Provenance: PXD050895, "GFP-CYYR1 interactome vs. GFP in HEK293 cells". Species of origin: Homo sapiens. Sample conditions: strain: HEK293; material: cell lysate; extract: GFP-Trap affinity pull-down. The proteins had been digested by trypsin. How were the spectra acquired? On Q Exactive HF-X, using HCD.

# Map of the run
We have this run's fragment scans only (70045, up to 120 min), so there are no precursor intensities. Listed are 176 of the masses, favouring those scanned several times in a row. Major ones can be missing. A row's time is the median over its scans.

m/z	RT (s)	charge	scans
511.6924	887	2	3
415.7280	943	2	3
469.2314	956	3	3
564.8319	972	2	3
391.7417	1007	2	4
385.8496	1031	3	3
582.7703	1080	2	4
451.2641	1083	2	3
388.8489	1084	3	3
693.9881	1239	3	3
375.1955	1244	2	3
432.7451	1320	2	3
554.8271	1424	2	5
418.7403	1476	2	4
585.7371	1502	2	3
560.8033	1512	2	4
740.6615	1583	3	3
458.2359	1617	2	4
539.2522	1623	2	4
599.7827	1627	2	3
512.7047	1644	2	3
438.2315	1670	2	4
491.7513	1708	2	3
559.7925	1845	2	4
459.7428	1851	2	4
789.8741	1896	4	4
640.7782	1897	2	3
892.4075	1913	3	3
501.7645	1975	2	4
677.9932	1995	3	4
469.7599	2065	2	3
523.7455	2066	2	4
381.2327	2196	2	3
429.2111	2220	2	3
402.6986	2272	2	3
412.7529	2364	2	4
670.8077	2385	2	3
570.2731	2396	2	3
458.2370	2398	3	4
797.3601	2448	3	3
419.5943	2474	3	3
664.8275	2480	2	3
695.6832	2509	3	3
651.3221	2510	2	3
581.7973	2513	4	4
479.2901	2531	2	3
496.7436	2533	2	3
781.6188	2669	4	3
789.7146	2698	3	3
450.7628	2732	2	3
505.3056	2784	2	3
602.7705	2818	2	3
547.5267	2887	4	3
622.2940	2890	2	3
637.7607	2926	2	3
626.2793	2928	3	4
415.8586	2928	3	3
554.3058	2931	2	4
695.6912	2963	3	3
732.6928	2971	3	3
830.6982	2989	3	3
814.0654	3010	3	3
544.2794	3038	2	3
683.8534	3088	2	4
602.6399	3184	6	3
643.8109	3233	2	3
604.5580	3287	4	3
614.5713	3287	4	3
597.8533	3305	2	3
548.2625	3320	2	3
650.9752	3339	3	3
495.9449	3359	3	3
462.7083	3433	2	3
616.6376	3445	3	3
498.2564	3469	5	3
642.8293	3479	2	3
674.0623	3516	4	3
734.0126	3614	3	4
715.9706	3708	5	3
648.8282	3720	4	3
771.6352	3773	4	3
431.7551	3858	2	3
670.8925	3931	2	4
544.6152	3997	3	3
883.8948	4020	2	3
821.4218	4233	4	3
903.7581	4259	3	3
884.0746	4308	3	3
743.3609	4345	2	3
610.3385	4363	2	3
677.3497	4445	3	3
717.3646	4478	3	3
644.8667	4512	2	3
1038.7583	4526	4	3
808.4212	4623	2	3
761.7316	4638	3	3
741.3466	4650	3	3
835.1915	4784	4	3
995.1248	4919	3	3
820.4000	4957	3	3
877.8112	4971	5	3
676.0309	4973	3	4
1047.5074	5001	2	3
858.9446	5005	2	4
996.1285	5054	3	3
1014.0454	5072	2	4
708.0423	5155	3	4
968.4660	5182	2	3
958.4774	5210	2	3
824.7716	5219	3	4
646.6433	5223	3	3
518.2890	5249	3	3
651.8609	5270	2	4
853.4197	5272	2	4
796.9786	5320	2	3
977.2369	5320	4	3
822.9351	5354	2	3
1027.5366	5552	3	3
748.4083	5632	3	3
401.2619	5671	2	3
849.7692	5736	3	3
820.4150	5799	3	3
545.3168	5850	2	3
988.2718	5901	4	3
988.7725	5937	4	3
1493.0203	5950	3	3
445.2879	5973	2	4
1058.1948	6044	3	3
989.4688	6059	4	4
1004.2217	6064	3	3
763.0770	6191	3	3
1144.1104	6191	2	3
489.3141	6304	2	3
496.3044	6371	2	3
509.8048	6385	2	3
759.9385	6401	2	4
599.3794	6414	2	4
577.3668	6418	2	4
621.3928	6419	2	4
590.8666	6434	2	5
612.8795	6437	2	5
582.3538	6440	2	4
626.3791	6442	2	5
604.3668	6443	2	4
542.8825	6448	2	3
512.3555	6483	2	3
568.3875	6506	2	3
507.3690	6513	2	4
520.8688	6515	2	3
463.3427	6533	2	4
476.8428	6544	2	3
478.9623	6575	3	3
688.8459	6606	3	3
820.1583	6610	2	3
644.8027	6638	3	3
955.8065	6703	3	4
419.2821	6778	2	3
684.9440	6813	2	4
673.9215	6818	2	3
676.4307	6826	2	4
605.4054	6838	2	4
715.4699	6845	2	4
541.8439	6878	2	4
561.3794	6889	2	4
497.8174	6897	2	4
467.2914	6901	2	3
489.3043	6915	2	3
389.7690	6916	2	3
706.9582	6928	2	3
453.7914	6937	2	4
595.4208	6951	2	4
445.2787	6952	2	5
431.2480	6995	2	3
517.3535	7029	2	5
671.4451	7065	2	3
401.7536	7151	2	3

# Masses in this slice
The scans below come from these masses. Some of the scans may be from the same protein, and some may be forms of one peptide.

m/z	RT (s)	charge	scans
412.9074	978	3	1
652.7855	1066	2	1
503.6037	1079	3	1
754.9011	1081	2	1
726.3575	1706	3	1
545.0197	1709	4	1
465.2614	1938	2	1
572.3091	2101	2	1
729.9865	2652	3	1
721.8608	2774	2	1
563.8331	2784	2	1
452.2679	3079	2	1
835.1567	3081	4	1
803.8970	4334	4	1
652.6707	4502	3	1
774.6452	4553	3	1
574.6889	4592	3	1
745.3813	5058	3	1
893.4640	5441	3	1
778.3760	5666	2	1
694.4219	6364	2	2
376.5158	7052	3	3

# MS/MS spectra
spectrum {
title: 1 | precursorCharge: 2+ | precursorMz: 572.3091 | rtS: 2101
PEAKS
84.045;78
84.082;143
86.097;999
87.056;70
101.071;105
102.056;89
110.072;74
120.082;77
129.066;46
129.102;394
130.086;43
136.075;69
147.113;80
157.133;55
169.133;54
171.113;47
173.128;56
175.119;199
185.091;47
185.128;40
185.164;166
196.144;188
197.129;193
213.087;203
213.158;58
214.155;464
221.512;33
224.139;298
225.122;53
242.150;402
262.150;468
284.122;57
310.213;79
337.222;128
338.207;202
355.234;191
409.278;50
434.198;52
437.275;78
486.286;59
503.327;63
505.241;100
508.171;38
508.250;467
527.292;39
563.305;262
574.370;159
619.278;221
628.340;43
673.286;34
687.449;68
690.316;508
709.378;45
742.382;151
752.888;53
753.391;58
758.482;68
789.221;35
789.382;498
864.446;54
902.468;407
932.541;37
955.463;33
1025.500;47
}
First choice: QLIVANAGDSR (confidence 99%)
From: Protein phosphatase 1G (PPM1G, O15355)
Identified fragments: 84.045 = imm(Q-NH3), 86.097 = imm(L/I), 87.056 = imm(N), 101.071 = a1, 129.066 = internal-AG, 171.113 = internal-VA, 175.119 = y1, 185.164 = internal-IV-CO, 213.158 = internal-IV, 214.155 = a2, 224.139 = b2-H2O, 225.122 = b2-NH3, 242.150 = b2, 262.150 = y2, 337.222 = b3-H2O, 338.207 = b3-NH3, 355.234 = b3, 434.198 = y4, 437.275 = b4-NH3, 505.241 = y5, 563.305 = precursor-H2O++, 619.278 = y6, 673.286 = y7-NH3, 690.316 = y7, 789.382 = y8, 902.468 = y9

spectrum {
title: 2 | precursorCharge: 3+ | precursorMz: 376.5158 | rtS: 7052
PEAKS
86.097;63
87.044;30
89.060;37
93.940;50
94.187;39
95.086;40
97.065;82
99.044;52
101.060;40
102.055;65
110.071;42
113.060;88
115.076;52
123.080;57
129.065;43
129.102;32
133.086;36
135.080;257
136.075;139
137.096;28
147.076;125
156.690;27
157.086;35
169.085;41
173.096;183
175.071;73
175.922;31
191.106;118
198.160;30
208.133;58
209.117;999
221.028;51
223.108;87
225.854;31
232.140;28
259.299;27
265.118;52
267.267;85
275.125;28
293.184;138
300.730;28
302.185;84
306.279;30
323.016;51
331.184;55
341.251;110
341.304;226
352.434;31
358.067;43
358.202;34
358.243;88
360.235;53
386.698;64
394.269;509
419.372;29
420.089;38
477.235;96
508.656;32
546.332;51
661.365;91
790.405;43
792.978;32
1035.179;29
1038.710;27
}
First choice: no reliable match

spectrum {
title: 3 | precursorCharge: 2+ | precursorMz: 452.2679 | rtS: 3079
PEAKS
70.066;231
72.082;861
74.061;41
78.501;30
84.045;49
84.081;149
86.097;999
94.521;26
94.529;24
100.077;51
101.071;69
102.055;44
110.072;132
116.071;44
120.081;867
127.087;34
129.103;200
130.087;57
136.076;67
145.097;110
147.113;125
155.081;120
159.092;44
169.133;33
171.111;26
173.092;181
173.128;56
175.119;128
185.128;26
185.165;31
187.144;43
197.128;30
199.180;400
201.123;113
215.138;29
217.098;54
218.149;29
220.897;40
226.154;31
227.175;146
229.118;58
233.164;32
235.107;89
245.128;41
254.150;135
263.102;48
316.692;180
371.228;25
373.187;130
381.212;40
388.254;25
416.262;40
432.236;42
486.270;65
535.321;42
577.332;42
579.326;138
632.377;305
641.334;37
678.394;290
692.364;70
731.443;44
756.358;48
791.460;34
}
First choice: ATVPFQLK (confidence 99%)
From: Protein FAM117B (FAM117B, Q6P1L5)
Identified fragments: 70.066 = imm(P), 72.082 = imm(V), 74.061 = imm(T), 84.045 = imm(Q-NH3), 84.081 = imm(K-NH3), 86.097 = imm(L/I), 101.071 = imm(Q), 120.081 = imm(F), 129.103 = y1-H2O, 130.087 = y1-NH3, 145.097 = a2, 147.113 = y1, 155.081 = b2-H2O, 169.133 = internal-VP-CO, 173.092 = b2, 173.128 = internal-TV-CO, 197.128 = internal-VP, 201.123 = internal-TV, 245.128 = internal-PF, 254.150 = b3-H2O, 316.692 = y5++, 371.228 = y3-NH3, 373.187 = internal-PFQ, 388.254 = y3, 486.270 = internal-PFQL, 535.321 = y4, 632.377 = y5, 731.443 = y6

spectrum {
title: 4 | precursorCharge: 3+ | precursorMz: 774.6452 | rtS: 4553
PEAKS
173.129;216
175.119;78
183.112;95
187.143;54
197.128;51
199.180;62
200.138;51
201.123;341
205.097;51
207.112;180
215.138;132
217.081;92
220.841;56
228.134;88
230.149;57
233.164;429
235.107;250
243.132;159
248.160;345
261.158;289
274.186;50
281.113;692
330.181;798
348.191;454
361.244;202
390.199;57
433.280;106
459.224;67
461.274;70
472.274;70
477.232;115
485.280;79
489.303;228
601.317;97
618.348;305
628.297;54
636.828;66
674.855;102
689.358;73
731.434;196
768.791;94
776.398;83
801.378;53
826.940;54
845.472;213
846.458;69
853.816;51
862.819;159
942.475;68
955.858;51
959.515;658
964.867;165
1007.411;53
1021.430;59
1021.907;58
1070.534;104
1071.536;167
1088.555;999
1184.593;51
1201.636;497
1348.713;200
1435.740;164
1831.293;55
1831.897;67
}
First choice: DEKKEESEESDDDMGFGLFD (confidence 60%); alternatively something unlisted (confidence 40%)
From: Large ribosomal subunit protein P2 (RPLP2, P05387), if the peptide is right
Identified fragments: 217.081 = a2, 281.113 = y2, 768.791 = b13++, 853.816 = b15-H2O++, 862.819 = b15++, 955.858 = b17-H2O++, 964.867 = b17++
Probable second peptide in the scan: ISFLENNLEQLTK (2+), giving 201.123 = b2, 248.160 = y2, 348.191 = b3, 361.244 = y3, 461.274 = b4, 489.303 = y4, 618.348 = y5, 845.472 = y7, 959.515 = y8, 1088.555 = y9, 1201.636 = y10, 1348.713 = y11, 1435.740 = y12

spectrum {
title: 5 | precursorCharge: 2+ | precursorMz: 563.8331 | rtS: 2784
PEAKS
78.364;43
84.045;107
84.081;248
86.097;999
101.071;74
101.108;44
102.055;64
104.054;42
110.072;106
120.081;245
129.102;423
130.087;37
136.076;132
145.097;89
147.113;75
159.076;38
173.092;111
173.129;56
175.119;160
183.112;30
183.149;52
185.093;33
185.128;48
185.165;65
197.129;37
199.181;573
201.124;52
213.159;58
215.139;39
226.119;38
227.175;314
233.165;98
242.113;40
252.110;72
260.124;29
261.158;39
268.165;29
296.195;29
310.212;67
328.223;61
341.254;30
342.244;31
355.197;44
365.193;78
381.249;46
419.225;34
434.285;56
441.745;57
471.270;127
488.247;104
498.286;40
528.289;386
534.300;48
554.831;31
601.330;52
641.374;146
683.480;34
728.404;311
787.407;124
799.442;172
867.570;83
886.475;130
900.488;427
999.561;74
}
First choice: LLTASLGPQAR (confidence 99%)
From: Iron-sulfur cluster assembly 2 homolog, mitochondrial (ISCA2, Q86U28)
Identified fragments: 84.045 = imm(Q-NH3), 86.097 = imm(L/I), 101.071 = imm(Q), 145.097 = internal-TA-CO, 159.076 = internal-AS, 173.092 = internal-TA, 173.129 = internal-SL-CO, 175.119 = y1, 183.112 = internal-SL-H2O, 197.129 = internal-LT-H2O, 199.181 = a2, 201.124 = internal-SL, 215.139 = internal-LT, 226.119 = internal-PQ, 227.175 = b2, 242.113 = internal-TAS-H2O, 260.124 = internal-TAS, 268.165 = internal-LGP, 310.212 = b3-H2O, 328.223 = b3, 355.197 = internal-SLGP, 381.249 = b4-H2O, 441.745 = y9-H2O++, 471.270 = y4, 498.286 = y10-H2O++, 528.289 = y5, 554.831 = precursor-H2O++, 641.374 = y6, 728.404 = y7, 799.442 = y8, 900.488 = y9
Probable second peptide in the scan: KLVWIPSER (2+), giving 341.254 = b3, 488.247 = y4, 601.330 = y5, 787.407 = y6, 886.475 = y7, 999.561 = y8

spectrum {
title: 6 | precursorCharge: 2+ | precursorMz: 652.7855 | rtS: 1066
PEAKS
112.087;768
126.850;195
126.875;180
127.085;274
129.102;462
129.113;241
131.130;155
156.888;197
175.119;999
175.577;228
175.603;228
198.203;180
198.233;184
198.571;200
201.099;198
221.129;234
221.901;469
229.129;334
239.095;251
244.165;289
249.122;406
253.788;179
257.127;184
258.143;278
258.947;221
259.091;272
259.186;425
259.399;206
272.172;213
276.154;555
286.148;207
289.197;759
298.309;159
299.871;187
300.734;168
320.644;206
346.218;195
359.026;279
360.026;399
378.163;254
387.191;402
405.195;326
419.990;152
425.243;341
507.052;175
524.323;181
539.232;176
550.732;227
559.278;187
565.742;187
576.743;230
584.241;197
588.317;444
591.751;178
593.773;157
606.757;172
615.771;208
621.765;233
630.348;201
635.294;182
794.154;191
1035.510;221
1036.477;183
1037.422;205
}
First choice: no peptide assigned

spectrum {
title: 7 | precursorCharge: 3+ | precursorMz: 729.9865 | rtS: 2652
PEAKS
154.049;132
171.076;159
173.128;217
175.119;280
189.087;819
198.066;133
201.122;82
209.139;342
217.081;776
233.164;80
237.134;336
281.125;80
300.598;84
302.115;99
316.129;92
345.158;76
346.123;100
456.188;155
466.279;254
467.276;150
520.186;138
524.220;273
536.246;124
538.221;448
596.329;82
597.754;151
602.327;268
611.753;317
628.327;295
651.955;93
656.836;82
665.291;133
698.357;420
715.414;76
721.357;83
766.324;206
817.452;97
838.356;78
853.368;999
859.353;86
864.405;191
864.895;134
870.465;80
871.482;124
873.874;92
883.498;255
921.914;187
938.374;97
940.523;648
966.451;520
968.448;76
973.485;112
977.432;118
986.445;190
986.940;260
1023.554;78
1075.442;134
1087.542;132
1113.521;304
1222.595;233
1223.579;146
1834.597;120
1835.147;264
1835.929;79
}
First choice: SEEDGKEYHFISTEEMTR (confidence 99%)
From: 55 kDa erythrocyte membrane protein (MPP1, Q00013)
Identified fragments: 173.128 = internal-IS-CO, 175.119 = y1, 189.087 = a2, 201.122 = internal-IS, 217.081 = b2, 346.123 = b3, 536.246 = y4, 538.221 = b9++, 611.753 = b10++, 665.291 = y5, 853.368 = y7, 864.405 = y14++, 921.914 = y15++, 938.374 = b8, 966.451 = y8, 977.432 = y16-H2O++, 986.445 = y16++, 986.940 = y16++ isotope, 1075.442 = b9, 1113.521 = y9
Probable second peptide in the scan: M(ox)GPAM(ox)GPALGAGIER (2+), giving 302.115 = b3, 520.186 = b5, 602.327 = y6, 883.498 = y9, 940.523 = y10

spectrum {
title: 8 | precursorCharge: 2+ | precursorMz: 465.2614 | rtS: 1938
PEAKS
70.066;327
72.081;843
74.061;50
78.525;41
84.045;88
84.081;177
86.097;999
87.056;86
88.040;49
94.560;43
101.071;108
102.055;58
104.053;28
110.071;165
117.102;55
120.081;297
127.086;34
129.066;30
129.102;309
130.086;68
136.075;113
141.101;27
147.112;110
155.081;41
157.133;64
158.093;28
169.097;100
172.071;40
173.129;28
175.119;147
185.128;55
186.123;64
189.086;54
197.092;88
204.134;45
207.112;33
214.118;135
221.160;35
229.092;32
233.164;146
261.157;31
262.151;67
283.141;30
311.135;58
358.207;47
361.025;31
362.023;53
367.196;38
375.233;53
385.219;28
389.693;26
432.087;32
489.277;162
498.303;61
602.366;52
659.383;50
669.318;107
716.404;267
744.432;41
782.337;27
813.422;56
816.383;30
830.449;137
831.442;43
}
First choice: VNGGLNLSR (confidence 99%)
From: Protein phosphatase 1G (PPM1G, O15355)
Identified fragments: 72.081 = imm(V), 86.097 = imm(L/I), 87.056 = imm(N), 158.093 = y1-NH3, 172.071 = internal-NG, 175.119 = y1, 186.123 = a2, 197.092 = b2-NH3, 214.118 = b2, 229.092 = internal-NGG, 262.151 = y2, 311.135 = b4-NH3, 358.207 = y3-NH3, 375.233 = y3, 489.277 = y4, 602.366 = y5, 659.383 = y6, 716.404 = y7, 813.422 = y8-NH3, 830.449 = y8

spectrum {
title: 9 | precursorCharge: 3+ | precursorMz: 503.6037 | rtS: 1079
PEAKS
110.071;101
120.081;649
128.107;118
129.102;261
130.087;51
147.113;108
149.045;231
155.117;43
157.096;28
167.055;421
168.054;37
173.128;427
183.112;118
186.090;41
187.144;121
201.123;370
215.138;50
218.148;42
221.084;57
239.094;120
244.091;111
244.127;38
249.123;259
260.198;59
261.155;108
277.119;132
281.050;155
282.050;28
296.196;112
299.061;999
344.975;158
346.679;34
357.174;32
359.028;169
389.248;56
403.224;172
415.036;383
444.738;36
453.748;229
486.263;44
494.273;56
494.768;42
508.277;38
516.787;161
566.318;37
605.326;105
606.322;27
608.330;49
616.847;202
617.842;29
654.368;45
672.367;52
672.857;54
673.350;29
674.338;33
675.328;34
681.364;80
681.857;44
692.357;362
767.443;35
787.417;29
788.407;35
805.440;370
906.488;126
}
First choice: FETVHQIHKQNK (confidence 99%)
From: 55 kDa erythrocyte membrane protein (MPP1, Q00013)
Identified fragments: 110.071 = imm(H), 120.081 = imm(F), 129.102 = y1-H2O, 130.087 = y1-NH3, 147.113 = y1, 244.127 = y2-NH3, 249.123 = a2, 261.155 = y2, 277.119 = b2, 508.277 = y8-NH3++, 516.787 = y8++, 566.318 = y9++, 608.330 = y10-NH3++, 616.847 = y10++, 654.368 = y5, 672.367 = y11-H2O++, 681.364 = y11++, 681.857 = b11++, 767.443 = y6
Probable second peptide in the scan: VTLSTDKNK (2+), giving 201.123 = b2, 389.248 = y3, 605.326 = y5, 692.357 = y6, 805.440 = y7, 906.488 = y8

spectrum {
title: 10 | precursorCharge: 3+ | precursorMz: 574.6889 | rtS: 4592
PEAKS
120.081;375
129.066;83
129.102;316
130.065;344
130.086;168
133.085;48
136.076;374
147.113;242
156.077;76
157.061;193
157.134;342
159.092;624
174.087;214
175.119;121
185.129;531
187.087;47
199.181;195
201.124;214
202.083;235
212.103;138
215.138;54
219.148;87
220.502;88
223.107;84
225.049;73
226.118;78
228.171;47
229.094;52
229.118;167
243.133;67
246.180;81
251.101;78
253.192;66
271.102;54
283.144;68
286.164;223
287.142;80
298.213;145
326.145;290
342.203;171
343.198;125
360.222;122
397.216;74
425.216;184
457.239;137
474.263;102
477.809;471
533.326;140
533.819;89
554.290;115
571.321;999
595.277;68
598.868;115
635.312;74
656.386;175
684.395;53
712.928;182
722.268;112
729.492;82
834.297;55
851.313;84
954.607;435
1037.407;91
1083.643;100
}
First choice: IAILDIEPQTLKIVR (confidence 99%)
From: 55 kDa erythrocyte membrane protein (MPP1, Q00013)
Identified fragments: 157.134 = a2, 175.119 = y1, 185.129 = b2, 298.213 = b3, 342.203 = internal-ILD, 343.198 = internal-QTL, 477.809 = y8++, 533.326 = y9-H2O++, 533.819 = y9-NH3++, 598.868 = y10++, 656.386 = y11++, 712.928 = y12++, 729.492 = y6, 954.607 = y8, 1083.643 = y9

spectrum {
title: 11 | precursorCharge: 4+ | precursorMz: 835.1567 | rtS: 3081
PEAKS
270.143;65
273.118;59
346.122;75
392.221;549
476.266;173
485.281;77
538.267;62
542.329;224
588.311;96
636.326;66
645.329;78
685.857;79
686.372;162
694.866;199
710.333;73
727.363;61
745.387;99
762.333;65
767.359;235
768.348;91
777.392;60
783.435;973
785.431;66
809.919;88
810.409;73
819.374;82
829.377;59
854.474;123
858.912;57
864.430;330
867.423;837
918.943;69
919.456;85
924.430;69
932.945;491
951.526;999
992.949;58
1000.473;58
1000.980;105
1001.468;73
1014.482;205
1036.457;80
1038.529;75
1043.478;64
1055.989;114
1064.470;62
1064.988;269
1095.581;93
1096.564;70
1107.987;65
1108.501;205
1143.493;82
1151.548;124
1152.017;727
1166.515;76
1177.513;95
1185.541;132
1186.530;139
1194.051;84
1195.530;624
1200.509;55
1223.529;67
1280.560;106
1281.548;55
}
First choice: SRPEAVSHPLNTVTEDMYTNGSPAPGSPAQVK (confidence 99%)
From: 55 kDa erythrocyte membrane protein (MPP1, Q00013)
Identified fragments: 273.118 = internal-TNG, 346.122 = internal-TED, 392.221 = y8++, 476.266 = y10++, 542.329 = y5, 636.326 = b12-H2O++, 645.329 = b12++, 685.857 = b13-H2O++, 686.372 = y7, 694.866 = b13++, 710.333 = b19+++, 727.363 = b7, 745.387 = b14++, 767.359 = b21+++, 783.435 = y8, 809.919 = b15++, 854.474 = y9, 858.912 = b16-NH3++, 864.430 = b8, 867.423 = b16++, 924.430 = b17-NH3++, 932.945 = b17++, 951.526 = y10, 1014.482 = b18++, 1055.989 = b19-H2O++, 1064.988 = b19++, 1095.581 = y12, 1185.541 = b22-NH3++, 1194.051 = b22++

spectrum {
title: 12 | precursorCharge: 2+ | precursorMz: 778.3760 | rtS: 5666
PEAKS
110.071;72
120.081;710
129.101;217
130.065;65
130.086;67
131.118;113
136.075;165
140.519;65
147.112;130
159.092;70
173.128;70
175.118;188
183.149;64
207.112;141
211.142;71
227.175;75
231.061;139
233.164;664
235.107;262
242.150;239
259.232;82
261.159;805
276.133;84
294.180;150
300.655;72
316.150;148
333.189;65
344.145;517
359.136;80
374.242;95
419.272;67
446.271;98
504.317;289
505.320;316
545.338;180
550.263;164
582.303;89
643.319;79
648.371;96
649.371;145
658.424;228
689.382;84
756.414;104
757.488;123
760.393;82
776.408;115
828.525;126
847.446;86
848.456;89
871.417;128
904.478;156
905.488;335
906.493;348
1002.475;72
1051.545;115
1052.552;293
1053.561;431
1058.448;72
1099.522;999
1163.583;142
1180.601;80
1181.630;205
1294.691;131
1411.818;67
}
First choice: DDILPMDLGTFYR (confidence 99%)
From: Autophagy-related protein 13 (ATG13, O75143)
Identified fragments: 120.081 = imm(F), 136.075 = imm(Y), 175.118 = y1, 231.061 = b2, 316.150 = a3, 344.145 = b3, 550.263 = y9++, 643.319 = y5, 1002.475 = y8, 1099.522 = y9

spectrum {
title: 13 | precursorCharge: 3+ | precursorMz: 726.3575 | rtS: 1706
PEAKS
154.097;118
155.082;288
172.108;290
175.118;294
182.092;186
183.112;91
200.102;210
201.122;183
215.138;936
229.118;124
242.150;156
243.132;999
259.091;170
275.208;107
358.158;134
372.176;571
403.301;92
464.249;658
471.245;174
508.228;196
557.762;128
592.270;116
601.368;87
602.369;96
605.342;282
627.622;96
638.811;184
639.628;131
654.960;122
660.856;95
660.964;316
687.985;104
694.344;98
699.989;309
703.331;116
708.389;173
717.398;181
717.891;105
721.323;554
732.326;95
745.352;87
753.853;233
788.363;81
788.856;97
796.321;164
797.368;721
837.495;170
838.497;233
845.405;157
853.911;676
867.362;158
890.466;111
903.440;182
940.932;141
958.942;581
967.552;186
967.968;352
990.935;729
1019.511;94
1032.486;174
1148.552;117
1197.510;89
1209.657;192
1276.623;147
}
First choice: LEEVLSTEGAEENGNSDKKK (confidence 99%)
From: Protein phosphatase 1G (PPM1G, O15355)
Identified fragments: 183.112 = internal-LS-H2O, 201.122 = internal-LS, 215.138 = a2, 229.118 = internal-EV, 243.132 = b2, 259.091 = internal-EE, 275.208 = y2, 358.158 = internal-EEV, 372.176 = b3, 403.301 = y3, 471.245 = b4, 638.811 = y12++, 703.331 = y13++, 753.853 = y14++, 788.363 = y15-H2O++, 788.856 = y15-NH3++, 797.368 = y15++, 845.405 = y16-NH3++, 853.911 = y16++, 890.466 = y8, 903.440 = y17++, 967.968 = y18++, 1019.511 = y9, 1032.486 = y19++, 1148.552 = y10, 1276.623 = y12

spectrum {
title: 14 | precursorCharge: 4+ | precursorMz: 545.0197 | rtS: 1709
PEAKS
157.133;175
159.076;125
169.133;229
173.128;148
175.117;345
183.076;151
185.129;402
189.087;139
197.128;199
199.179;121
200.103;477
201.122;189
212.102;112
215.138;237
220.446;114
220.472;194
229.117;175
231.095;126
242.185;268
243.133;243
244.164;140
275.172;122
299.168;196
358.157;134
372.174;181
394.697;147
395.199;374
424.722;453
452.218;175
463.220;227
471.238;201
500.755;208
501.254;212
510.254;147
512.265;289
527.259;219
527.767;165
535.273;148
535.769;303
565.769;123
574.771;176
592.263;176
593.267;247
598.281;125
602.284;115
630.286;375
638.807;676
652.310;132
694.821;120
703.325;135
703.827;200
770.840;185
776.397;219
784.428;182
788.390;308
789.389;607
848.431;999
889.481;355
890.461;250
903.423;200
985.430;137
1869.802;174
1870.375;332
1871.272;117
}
The same neutral mass as scan 13, at another charge and at about the same time. Shared peaks include that scan's b2, b3, b4, y8, y12++, y13++ and y17++.
First choice: LEEVLSTEGAEENGNSDKKK (confidence 90%)
From: Protein phosphatase 1G (PPM1G, O15355)
Identified fragments: 215.138 = a2, 243.133 = b2, 358.157 = internal-EEV, 372.174 = b3, 471.238 = b4, 501.254 = y9-H2O++, 510.254 = y9++, 565.769 = y10-H2O++, 574.771 = y10++, 630.286 = y12-NH3++, 638.807 = y12++, 694.821 = y13-NH3++, 703.325 = y13++, 703.827 = y13++ isotope, 890.461 = y8, 903.423 = y17++

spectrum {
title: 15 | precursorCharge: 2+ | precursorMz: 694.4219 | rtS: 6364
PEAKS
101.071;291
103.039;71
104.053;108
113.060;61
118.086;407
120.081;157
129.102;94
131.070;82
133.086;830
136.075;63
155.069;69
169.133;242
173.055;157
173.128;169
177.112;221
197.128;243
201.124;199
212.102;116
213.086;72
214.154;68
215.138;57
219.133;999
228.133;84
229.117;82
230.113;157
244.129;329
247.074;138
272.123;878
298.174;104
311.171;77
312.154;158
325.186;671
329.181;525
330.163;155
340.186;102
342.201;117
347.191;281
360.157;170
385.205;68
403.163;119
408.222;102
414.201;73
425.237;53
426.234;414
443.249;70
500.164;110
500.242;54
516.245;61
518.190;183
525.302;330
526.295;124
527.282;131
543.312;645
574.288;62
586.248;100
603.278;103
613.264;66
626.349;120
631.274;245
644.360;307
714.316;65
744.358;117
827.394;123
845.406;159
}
First choice: unidentified
Several fragments fit a peptide of similar m/z: DGVMDLLTPVQTV (2+), giving 118.086 = y1, 173.055 = b2, 219.133 = y2, 272.123 = b3, 347.191 = y3, 403.163 = b4, 518.190 = b5, 543.312 = y5, 631.274 = b6, 644.360 = y6, 744.358 = b7, 845.406 = b8

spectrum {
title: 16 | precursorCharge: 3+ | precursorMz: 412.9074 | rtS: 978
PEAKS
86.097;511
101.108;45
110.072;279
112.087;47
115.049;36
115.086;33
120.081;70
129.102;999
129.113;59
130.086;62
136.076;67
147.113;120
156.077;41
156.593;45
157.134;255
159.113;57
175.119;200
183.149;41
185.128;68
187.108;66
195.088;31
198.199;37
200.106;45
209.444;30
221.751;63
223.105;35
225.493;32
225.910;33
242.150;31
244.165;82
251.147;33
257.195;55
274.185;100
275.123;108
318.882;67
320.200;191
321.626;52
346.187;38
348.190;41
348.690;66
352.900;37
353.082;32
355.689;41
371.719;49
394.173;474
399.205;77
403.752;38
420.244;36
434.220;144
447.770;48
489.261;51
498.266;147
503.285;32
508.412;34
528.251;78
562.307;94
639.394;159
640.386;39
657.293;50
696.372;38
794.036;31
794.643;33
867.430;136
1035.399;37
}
First choice: LKKPLEESHR (confidence 99%)
From: Isoform 3 of Protein RUFY3 (RUFY3, Q7L099-3) (or a close relative)
Identified fragments: 86.097 = imm(L/I), 101.108 = imm(K), 110.072 = imm(H), 112.087 = imm(R-NH3), 129.113 = imm(R), 156.593 = y2++, 175.119 = y1, 200.106 = y3++, 399.205 = y3, 434.220 = y7++, 489.261 = y8-H2O++, 498.266 = y8++, 528.251 = y4, 562.307 = y9++, 657.293 = y5, 867.430 = y7

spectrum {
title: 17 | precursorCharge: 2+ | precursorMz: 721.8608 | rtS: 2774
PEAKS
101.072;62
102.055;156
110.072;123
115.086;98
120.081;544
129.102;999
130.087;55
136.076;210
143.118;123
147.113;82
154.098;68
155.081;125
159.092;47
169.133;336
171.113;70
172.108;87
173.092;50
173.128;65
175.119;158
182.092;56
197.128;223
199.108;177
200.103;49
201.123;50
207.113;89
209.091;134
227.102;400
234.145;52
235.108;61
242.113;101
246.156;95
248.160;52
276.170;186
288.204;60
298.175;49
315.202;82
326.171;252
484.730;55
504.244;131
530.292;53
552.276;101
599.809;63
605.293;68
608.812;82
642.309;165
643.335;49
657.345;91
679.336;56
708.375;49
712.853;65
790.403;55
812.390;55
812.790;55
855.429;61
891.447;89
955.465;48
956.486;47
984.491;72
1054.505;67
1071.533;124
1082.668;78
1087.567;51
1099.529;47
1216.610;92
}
First choice: LSPESQLTEAPDR (confidence 20%); alternatively HPFSFPLENQAR (confidence 10%); alternatively something unlisted (confidence 70%)
The evidence is split between these peptides.
From: Zinc finger protein Gfi-1 (GFI1, Q99684), if the peptide is right
Identified fragments (first sequence): 101.072 = imm(Q), 102.055 = imm(E), 173.128 = a2, 175.119 = y1, 201.123 = b2, 298.175 = b3, 642.309 = b6, 712.853 = precursor-H2O++

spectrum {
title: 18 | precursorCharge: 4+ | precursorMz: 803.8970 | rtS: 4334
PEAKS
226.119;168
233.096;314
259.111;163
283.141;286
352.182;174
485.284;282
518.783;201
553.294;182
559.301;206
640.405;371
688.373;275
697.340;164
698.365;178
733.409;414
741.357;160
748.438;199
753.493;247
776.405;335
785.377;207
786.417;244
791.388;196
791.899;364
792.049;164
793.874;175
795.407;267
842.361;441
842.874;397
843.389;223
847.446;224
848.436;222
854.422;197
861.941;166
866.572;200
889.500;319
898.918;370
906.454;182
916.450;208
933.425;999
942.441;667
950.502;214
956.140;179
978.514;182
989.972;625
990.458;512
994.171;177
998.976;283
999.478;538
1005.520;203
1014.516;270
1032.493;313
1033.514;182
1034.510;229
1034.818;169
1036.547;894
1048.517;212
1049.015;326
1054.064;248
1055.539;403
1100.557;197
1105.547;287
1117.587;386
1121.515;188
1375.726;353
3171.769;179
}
First choice: DSEAIRSQYAHYFDLSLVNNGVDETLKK (confidence 90%)
From: 55 kDa erythrocyte membrane protein (MPP1, Q00013)
Identified fragments: 485.284 = internal-IRSQ, 559.301 = y10++, 733.409 = y6, 741.357 = b7-H2O, 842.361 = b14++, 889.500 = y8, 898.918 = b15++, 933.425 = b16-H2O++, 942.441 = b16++, 989.972 = b17-H2O++, 990.458 = b17-NH3++, 998.976 = b17++, 999.478 = b17++ isotope, 1032.493 = b9-H2O, 1048.517 = b18++, 1049.015 = b18++ isotope, 1100.557 = y10-NH3, 1105.547 = b19++, 1117.587 = y10, 1121.515 = b10

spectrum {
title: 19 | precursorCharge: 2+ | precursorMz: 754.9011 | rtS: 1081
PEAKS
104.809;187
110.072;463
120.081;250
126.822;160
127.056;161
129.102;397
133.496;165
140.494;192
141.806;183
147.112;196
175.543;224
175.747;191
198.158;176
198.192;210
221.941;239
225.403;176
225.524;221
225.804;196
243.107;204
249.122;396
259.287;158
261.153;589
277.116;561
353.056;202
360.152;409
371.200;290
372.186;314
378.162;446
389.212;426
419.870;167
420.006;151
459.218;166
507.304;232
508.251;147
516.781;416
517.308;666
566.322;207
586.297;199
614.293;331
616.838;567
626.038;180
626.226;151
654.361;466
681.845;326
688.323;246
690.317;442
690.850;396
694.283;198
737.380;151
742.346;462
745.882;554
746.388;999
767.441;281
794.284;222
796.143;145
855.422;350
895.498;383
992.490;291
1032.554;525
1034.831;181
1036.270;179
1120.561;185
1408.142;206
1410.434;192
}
Same neutral mass as scan 9, in a different charge state and at about the same time. The peaks in common include that scan's b11++, y1, y2, y5, y6, y8++, y9++ and y10++.
First choice: FETVHQIHKQNK (confidence 99%)
From: 55 kDa erythrocyte membrane protein (MPP1, Q00013)
Identified fragments: 110.072 = imm(H), 120.081 = imm(F), 129.102 = y1-H2O, 147.112 = y1, 243.107 = internal-QN, 249.122 = a2, 261.153 = y2, 277.116 = b2, 360.152 = b3-H2O, 371.200 = y3-H2O, 372.186 = y3-NH3, 378.162 = b3, 389.212 = y3, 459.218 = b4-H2O, 516.781 = y8++, 517.308 = y4, 566.322 = y9++, 586.297 = a5, 614.293 = b5, 616.838 = y10++, 654.361 = y5, 681.845 = b11++, 742.346 = b6, 745.882 = precursor-H2O++, 746.388 = precursor-NH3++, 767.441 = y6, 855.422 = b7, 895.498 = y7, 992.490 = b8, 1032.554 = y8, 1120.561 = b9

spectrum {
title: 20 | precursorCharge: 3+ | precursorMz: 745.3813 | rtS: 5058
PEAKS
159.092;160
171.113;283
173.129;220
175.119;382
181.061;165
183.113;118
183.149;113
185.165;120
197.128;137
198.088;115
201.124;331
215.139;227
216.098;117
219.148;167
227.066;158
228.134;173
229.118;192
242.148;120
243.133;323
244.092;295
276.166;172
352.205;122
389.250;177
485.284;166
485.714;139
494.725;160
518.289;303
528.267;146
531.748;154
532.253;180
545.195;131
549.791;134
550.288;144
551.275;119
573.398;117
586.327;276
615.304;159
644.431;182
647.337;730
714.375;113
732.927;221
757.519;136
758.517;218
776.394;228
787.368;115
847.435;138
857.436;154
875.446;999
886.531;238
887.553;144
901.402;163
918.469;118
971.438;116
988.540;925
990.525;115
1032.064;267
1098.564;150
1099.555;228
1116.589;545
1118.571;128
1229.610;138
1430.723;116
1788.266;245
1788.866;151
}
First choice: QDFGDKINSLQLEVEELTR (confidence 99%)
From: Isoform 3 of Protein RUFY3 (RUFY3, Q7L099-3) (or a close relative)
Identified fragments: 173.129 = internal-SL-CO, 175.119 = y1, 183.113 = internal-SL-H2O, 197.128 = internal-LT-H2O, 201.124 = internal-SL, 215.139 = internal-LT, 216.098 = a2, 227.066 = b2-NH3, 228.134 = internal-IN, 229.118 = internal-EV, 242.148 = internal-LQ, 243.133 = internal-LE, 244.092 = b2, 276.166 = y2, 389.250 = y3, 494.725 = b9-NH3++, 518.289 = y4, 545.195 = b5-H2O, 549.791 = y9-H2O++, 550.288 = y9-NH3++, 647.337 = y5, 787.368 = b7-NH3, 857.436 = y7-H2O, 875.446 = y7, 901.402 = b8-NH3, 988.540 = y8, 1098.564 = y9-H2O, 1099.555 = y9-NH3, 1116.589 = y9

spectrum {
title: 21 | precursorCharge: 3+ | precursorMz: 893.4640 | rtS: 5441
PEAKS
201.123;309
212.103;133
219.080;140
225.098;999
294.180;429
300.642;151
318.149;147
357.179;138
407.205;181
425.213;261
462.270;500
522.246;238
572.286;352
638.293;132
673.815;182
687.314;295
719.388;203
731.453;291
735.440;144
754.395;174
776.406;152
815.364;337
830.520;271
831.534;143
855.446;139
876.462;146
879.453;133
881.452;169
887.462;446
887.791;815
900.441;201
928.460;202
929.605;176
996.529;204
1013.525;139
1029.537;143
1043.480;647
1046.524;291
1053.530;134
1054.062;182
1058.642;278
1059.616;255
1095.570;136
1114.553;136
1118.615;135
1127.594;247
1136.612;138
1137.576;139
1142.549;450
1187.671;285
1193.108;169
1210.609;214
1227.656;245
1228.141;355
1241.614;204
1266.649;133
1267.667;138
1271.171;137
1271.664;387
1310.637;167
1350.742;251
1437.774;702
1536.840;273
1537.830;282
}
First choice: HSSIFDQLDVVSYEEVVRLPAFK (confidence 99%)
From: 55 kDa erythrocyte membrane protein (MPP1, Q00013)
Identified fragments: 201.123 = internal-SI, 225.098 = b2, 294.180 = y2, 357.179 = internal-DQL, 407.205 = b4-H2O, 425.213 = b4, 462.270 = y4, 522.246 = b9++, 572.286 = b5, 687.314 = b6, 719.388 = y12++, 731.453 = y6, 815.364 = b7, 830.520 = y7, 887.462 = precursor-H2O+++, 887.791 = precursor-NH3+++, 928.460 = b8, 929.605 = y8, 996.529 = y17++, 1043.480 = b9, 1054.062 = y18++, 1058.642 = y9, 1114.553 = a10, 1127.594 = y19++, 1142.549 = b10, 1187.671 = y10, 1193.108 = b21++, 1227.656 = y21++, 1241.614 = b11, 1266.649 = b22++, 1271.171 = y22++, 1271.664 = y22++ isotope, 1310.637 = b12-H2O, 1350.742 = y11, 1437.774 = y12, 1536.840 = y13, 1537.830 = y13 isotope

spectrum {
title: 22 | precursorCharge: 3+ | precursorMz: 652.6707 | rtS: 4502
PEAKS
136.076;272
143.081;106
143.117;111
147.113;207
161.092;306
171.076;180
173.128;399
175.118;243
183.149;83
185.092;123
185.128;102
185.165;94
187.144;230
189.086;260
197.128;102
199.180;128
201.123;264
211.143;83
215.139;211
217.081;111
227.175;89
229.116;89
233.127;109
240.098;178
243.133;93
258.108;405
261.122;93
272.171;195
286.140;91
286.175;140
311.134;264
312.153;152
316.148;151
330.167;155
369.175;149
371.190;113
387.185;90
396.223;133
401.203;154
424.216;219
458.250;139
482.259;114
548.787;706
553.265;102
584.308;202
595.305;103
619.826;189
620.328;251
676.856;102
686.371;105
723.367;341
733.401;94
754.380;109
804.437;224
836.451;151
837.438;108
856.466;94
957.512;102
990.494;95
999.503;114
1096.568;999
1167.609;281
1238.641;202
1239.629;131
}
First choice: TSSLDTLAAPYLAGHWPR (confidence 99%)
From: Protein FAM117B (FAM117B, Q6P1L5)
Identified fragments: 136.076 = imm(Y), 143.081 = internal-AA, 161.092 = a2, 171.076 = b2-H2O, 173.128 = internal-SL-CO, 175.118 = y1, 185.128 = internal-LA, 187.144 = internal-TL-CO, 189.086 = b2, 197.128 = internal-TL-H2O, 201.123 = internal-SL, 215.139 = internal-TL, 217.081 = internal-DT, 229.116 = internal-LD, 233.127 = internal-PY-CO, 258.108 = b3-H2O, 261.122 = internal-PY, 272.171 = y2, 286.175 = internal-TLA, 312.153 = internal-LDT-H2O, 316.148 = internal-SLD, 330.167 = internal-LDT, 371.190 = b4-H2O, 401.203 = internal-DTLA, 458.250 = y3, 548.787 = y9++, 584.308 = y10++, 595.305 = y4, 619.826 = y11++, 620.328 = y11++ isotope, 723.367 = y6, 836.451 = y7, 1096.568 = y9, 1167.609 = y10, 1238.641 = y11

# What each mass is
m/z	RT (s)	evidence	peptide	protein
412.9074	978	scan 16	LKKPLEESHR	RUFY3 (or a close relative)
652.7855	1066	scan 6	no label	-
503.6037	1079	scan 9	FETVHQIHKQNK	MPP1
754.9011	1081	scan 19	FETVHQIHKQNK	MPP1
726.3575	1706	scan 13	LEEVLSTEGAEENGNSDKKK	PPM1G
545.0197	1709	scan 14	LEEVLSTEGAEENGNSDKKK	PPM1G
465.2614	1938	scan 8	VNGGLNLSR	PPM1G
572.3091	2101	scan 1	QLIVANAGDSR	PPM1G
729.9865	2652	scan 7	SEEDGKEYHFISTEEMTR	MPP1
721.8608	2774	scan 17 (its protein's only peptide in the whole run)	LSPESQLTEAPDR (only a guess)	GFI1, if the peptide is right (rests on one peptide)
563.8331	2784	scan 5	LLTASLGPQAR	ISCA2
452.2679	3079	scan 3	ATVPFQLK	FAM117B
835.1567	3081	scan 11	SRPEAVSHPLNTVTEDMYTNGSPAPGSPAQVK	MPP1
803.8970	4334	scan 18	DSEAIRSQYAHYFDLSLVNNGVDETLKK	MPP1
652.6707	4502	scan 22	TSSLDTLAAPYLAGHWPR	FAM117B
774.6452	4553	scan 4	DEKKEESEESDDDMGFGLFD (uncertain)	RPLP2, if the peptide is right
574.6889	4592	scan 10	IAILDIEPQTLKIVR	MPP1
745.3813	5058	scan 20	QDFGDKINSLQLEVEELTR	RUFY3 (or a close relative)
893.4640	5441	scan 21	HSSIFDQLDVVSYEEVVRLPAFK	MPP1
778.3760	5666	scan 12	DDILPMDLGTFYR	ATG13
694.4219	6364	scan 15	no label	-
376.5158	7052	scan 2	no label	-

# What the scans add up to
- Scans 1, 8, 13 and 14: 3 peptides of Protein phosphatase 1G (PPM1G, O15355). These scans cover residues 340-350, 390-398 and 522-541 of its 546 residues.
- Scans 3 and 22: 2 peptides of Protein FAM117B (FAM117B, Q6P1L5). These scans cover residues 37-44 and 218-235 of its 589 residues.
- Scans 7, 9, 10, 11, 18, 19 and 21: 6 peptides of 55 kDa erythrocyte membrane protein (MPP1, Q00013). These scans cover residues 31-62, 259-281, 324-341, 363-389 and 418-445 of its 466 residues.
- Scans 16 and 20: 2 peptides of Isoform 3 of Protein RUFY3 (RUFY3, Q7L099-3). These scans cover residues 466-484 and 532-541 of its 620 residues. Each could also come from a close relative.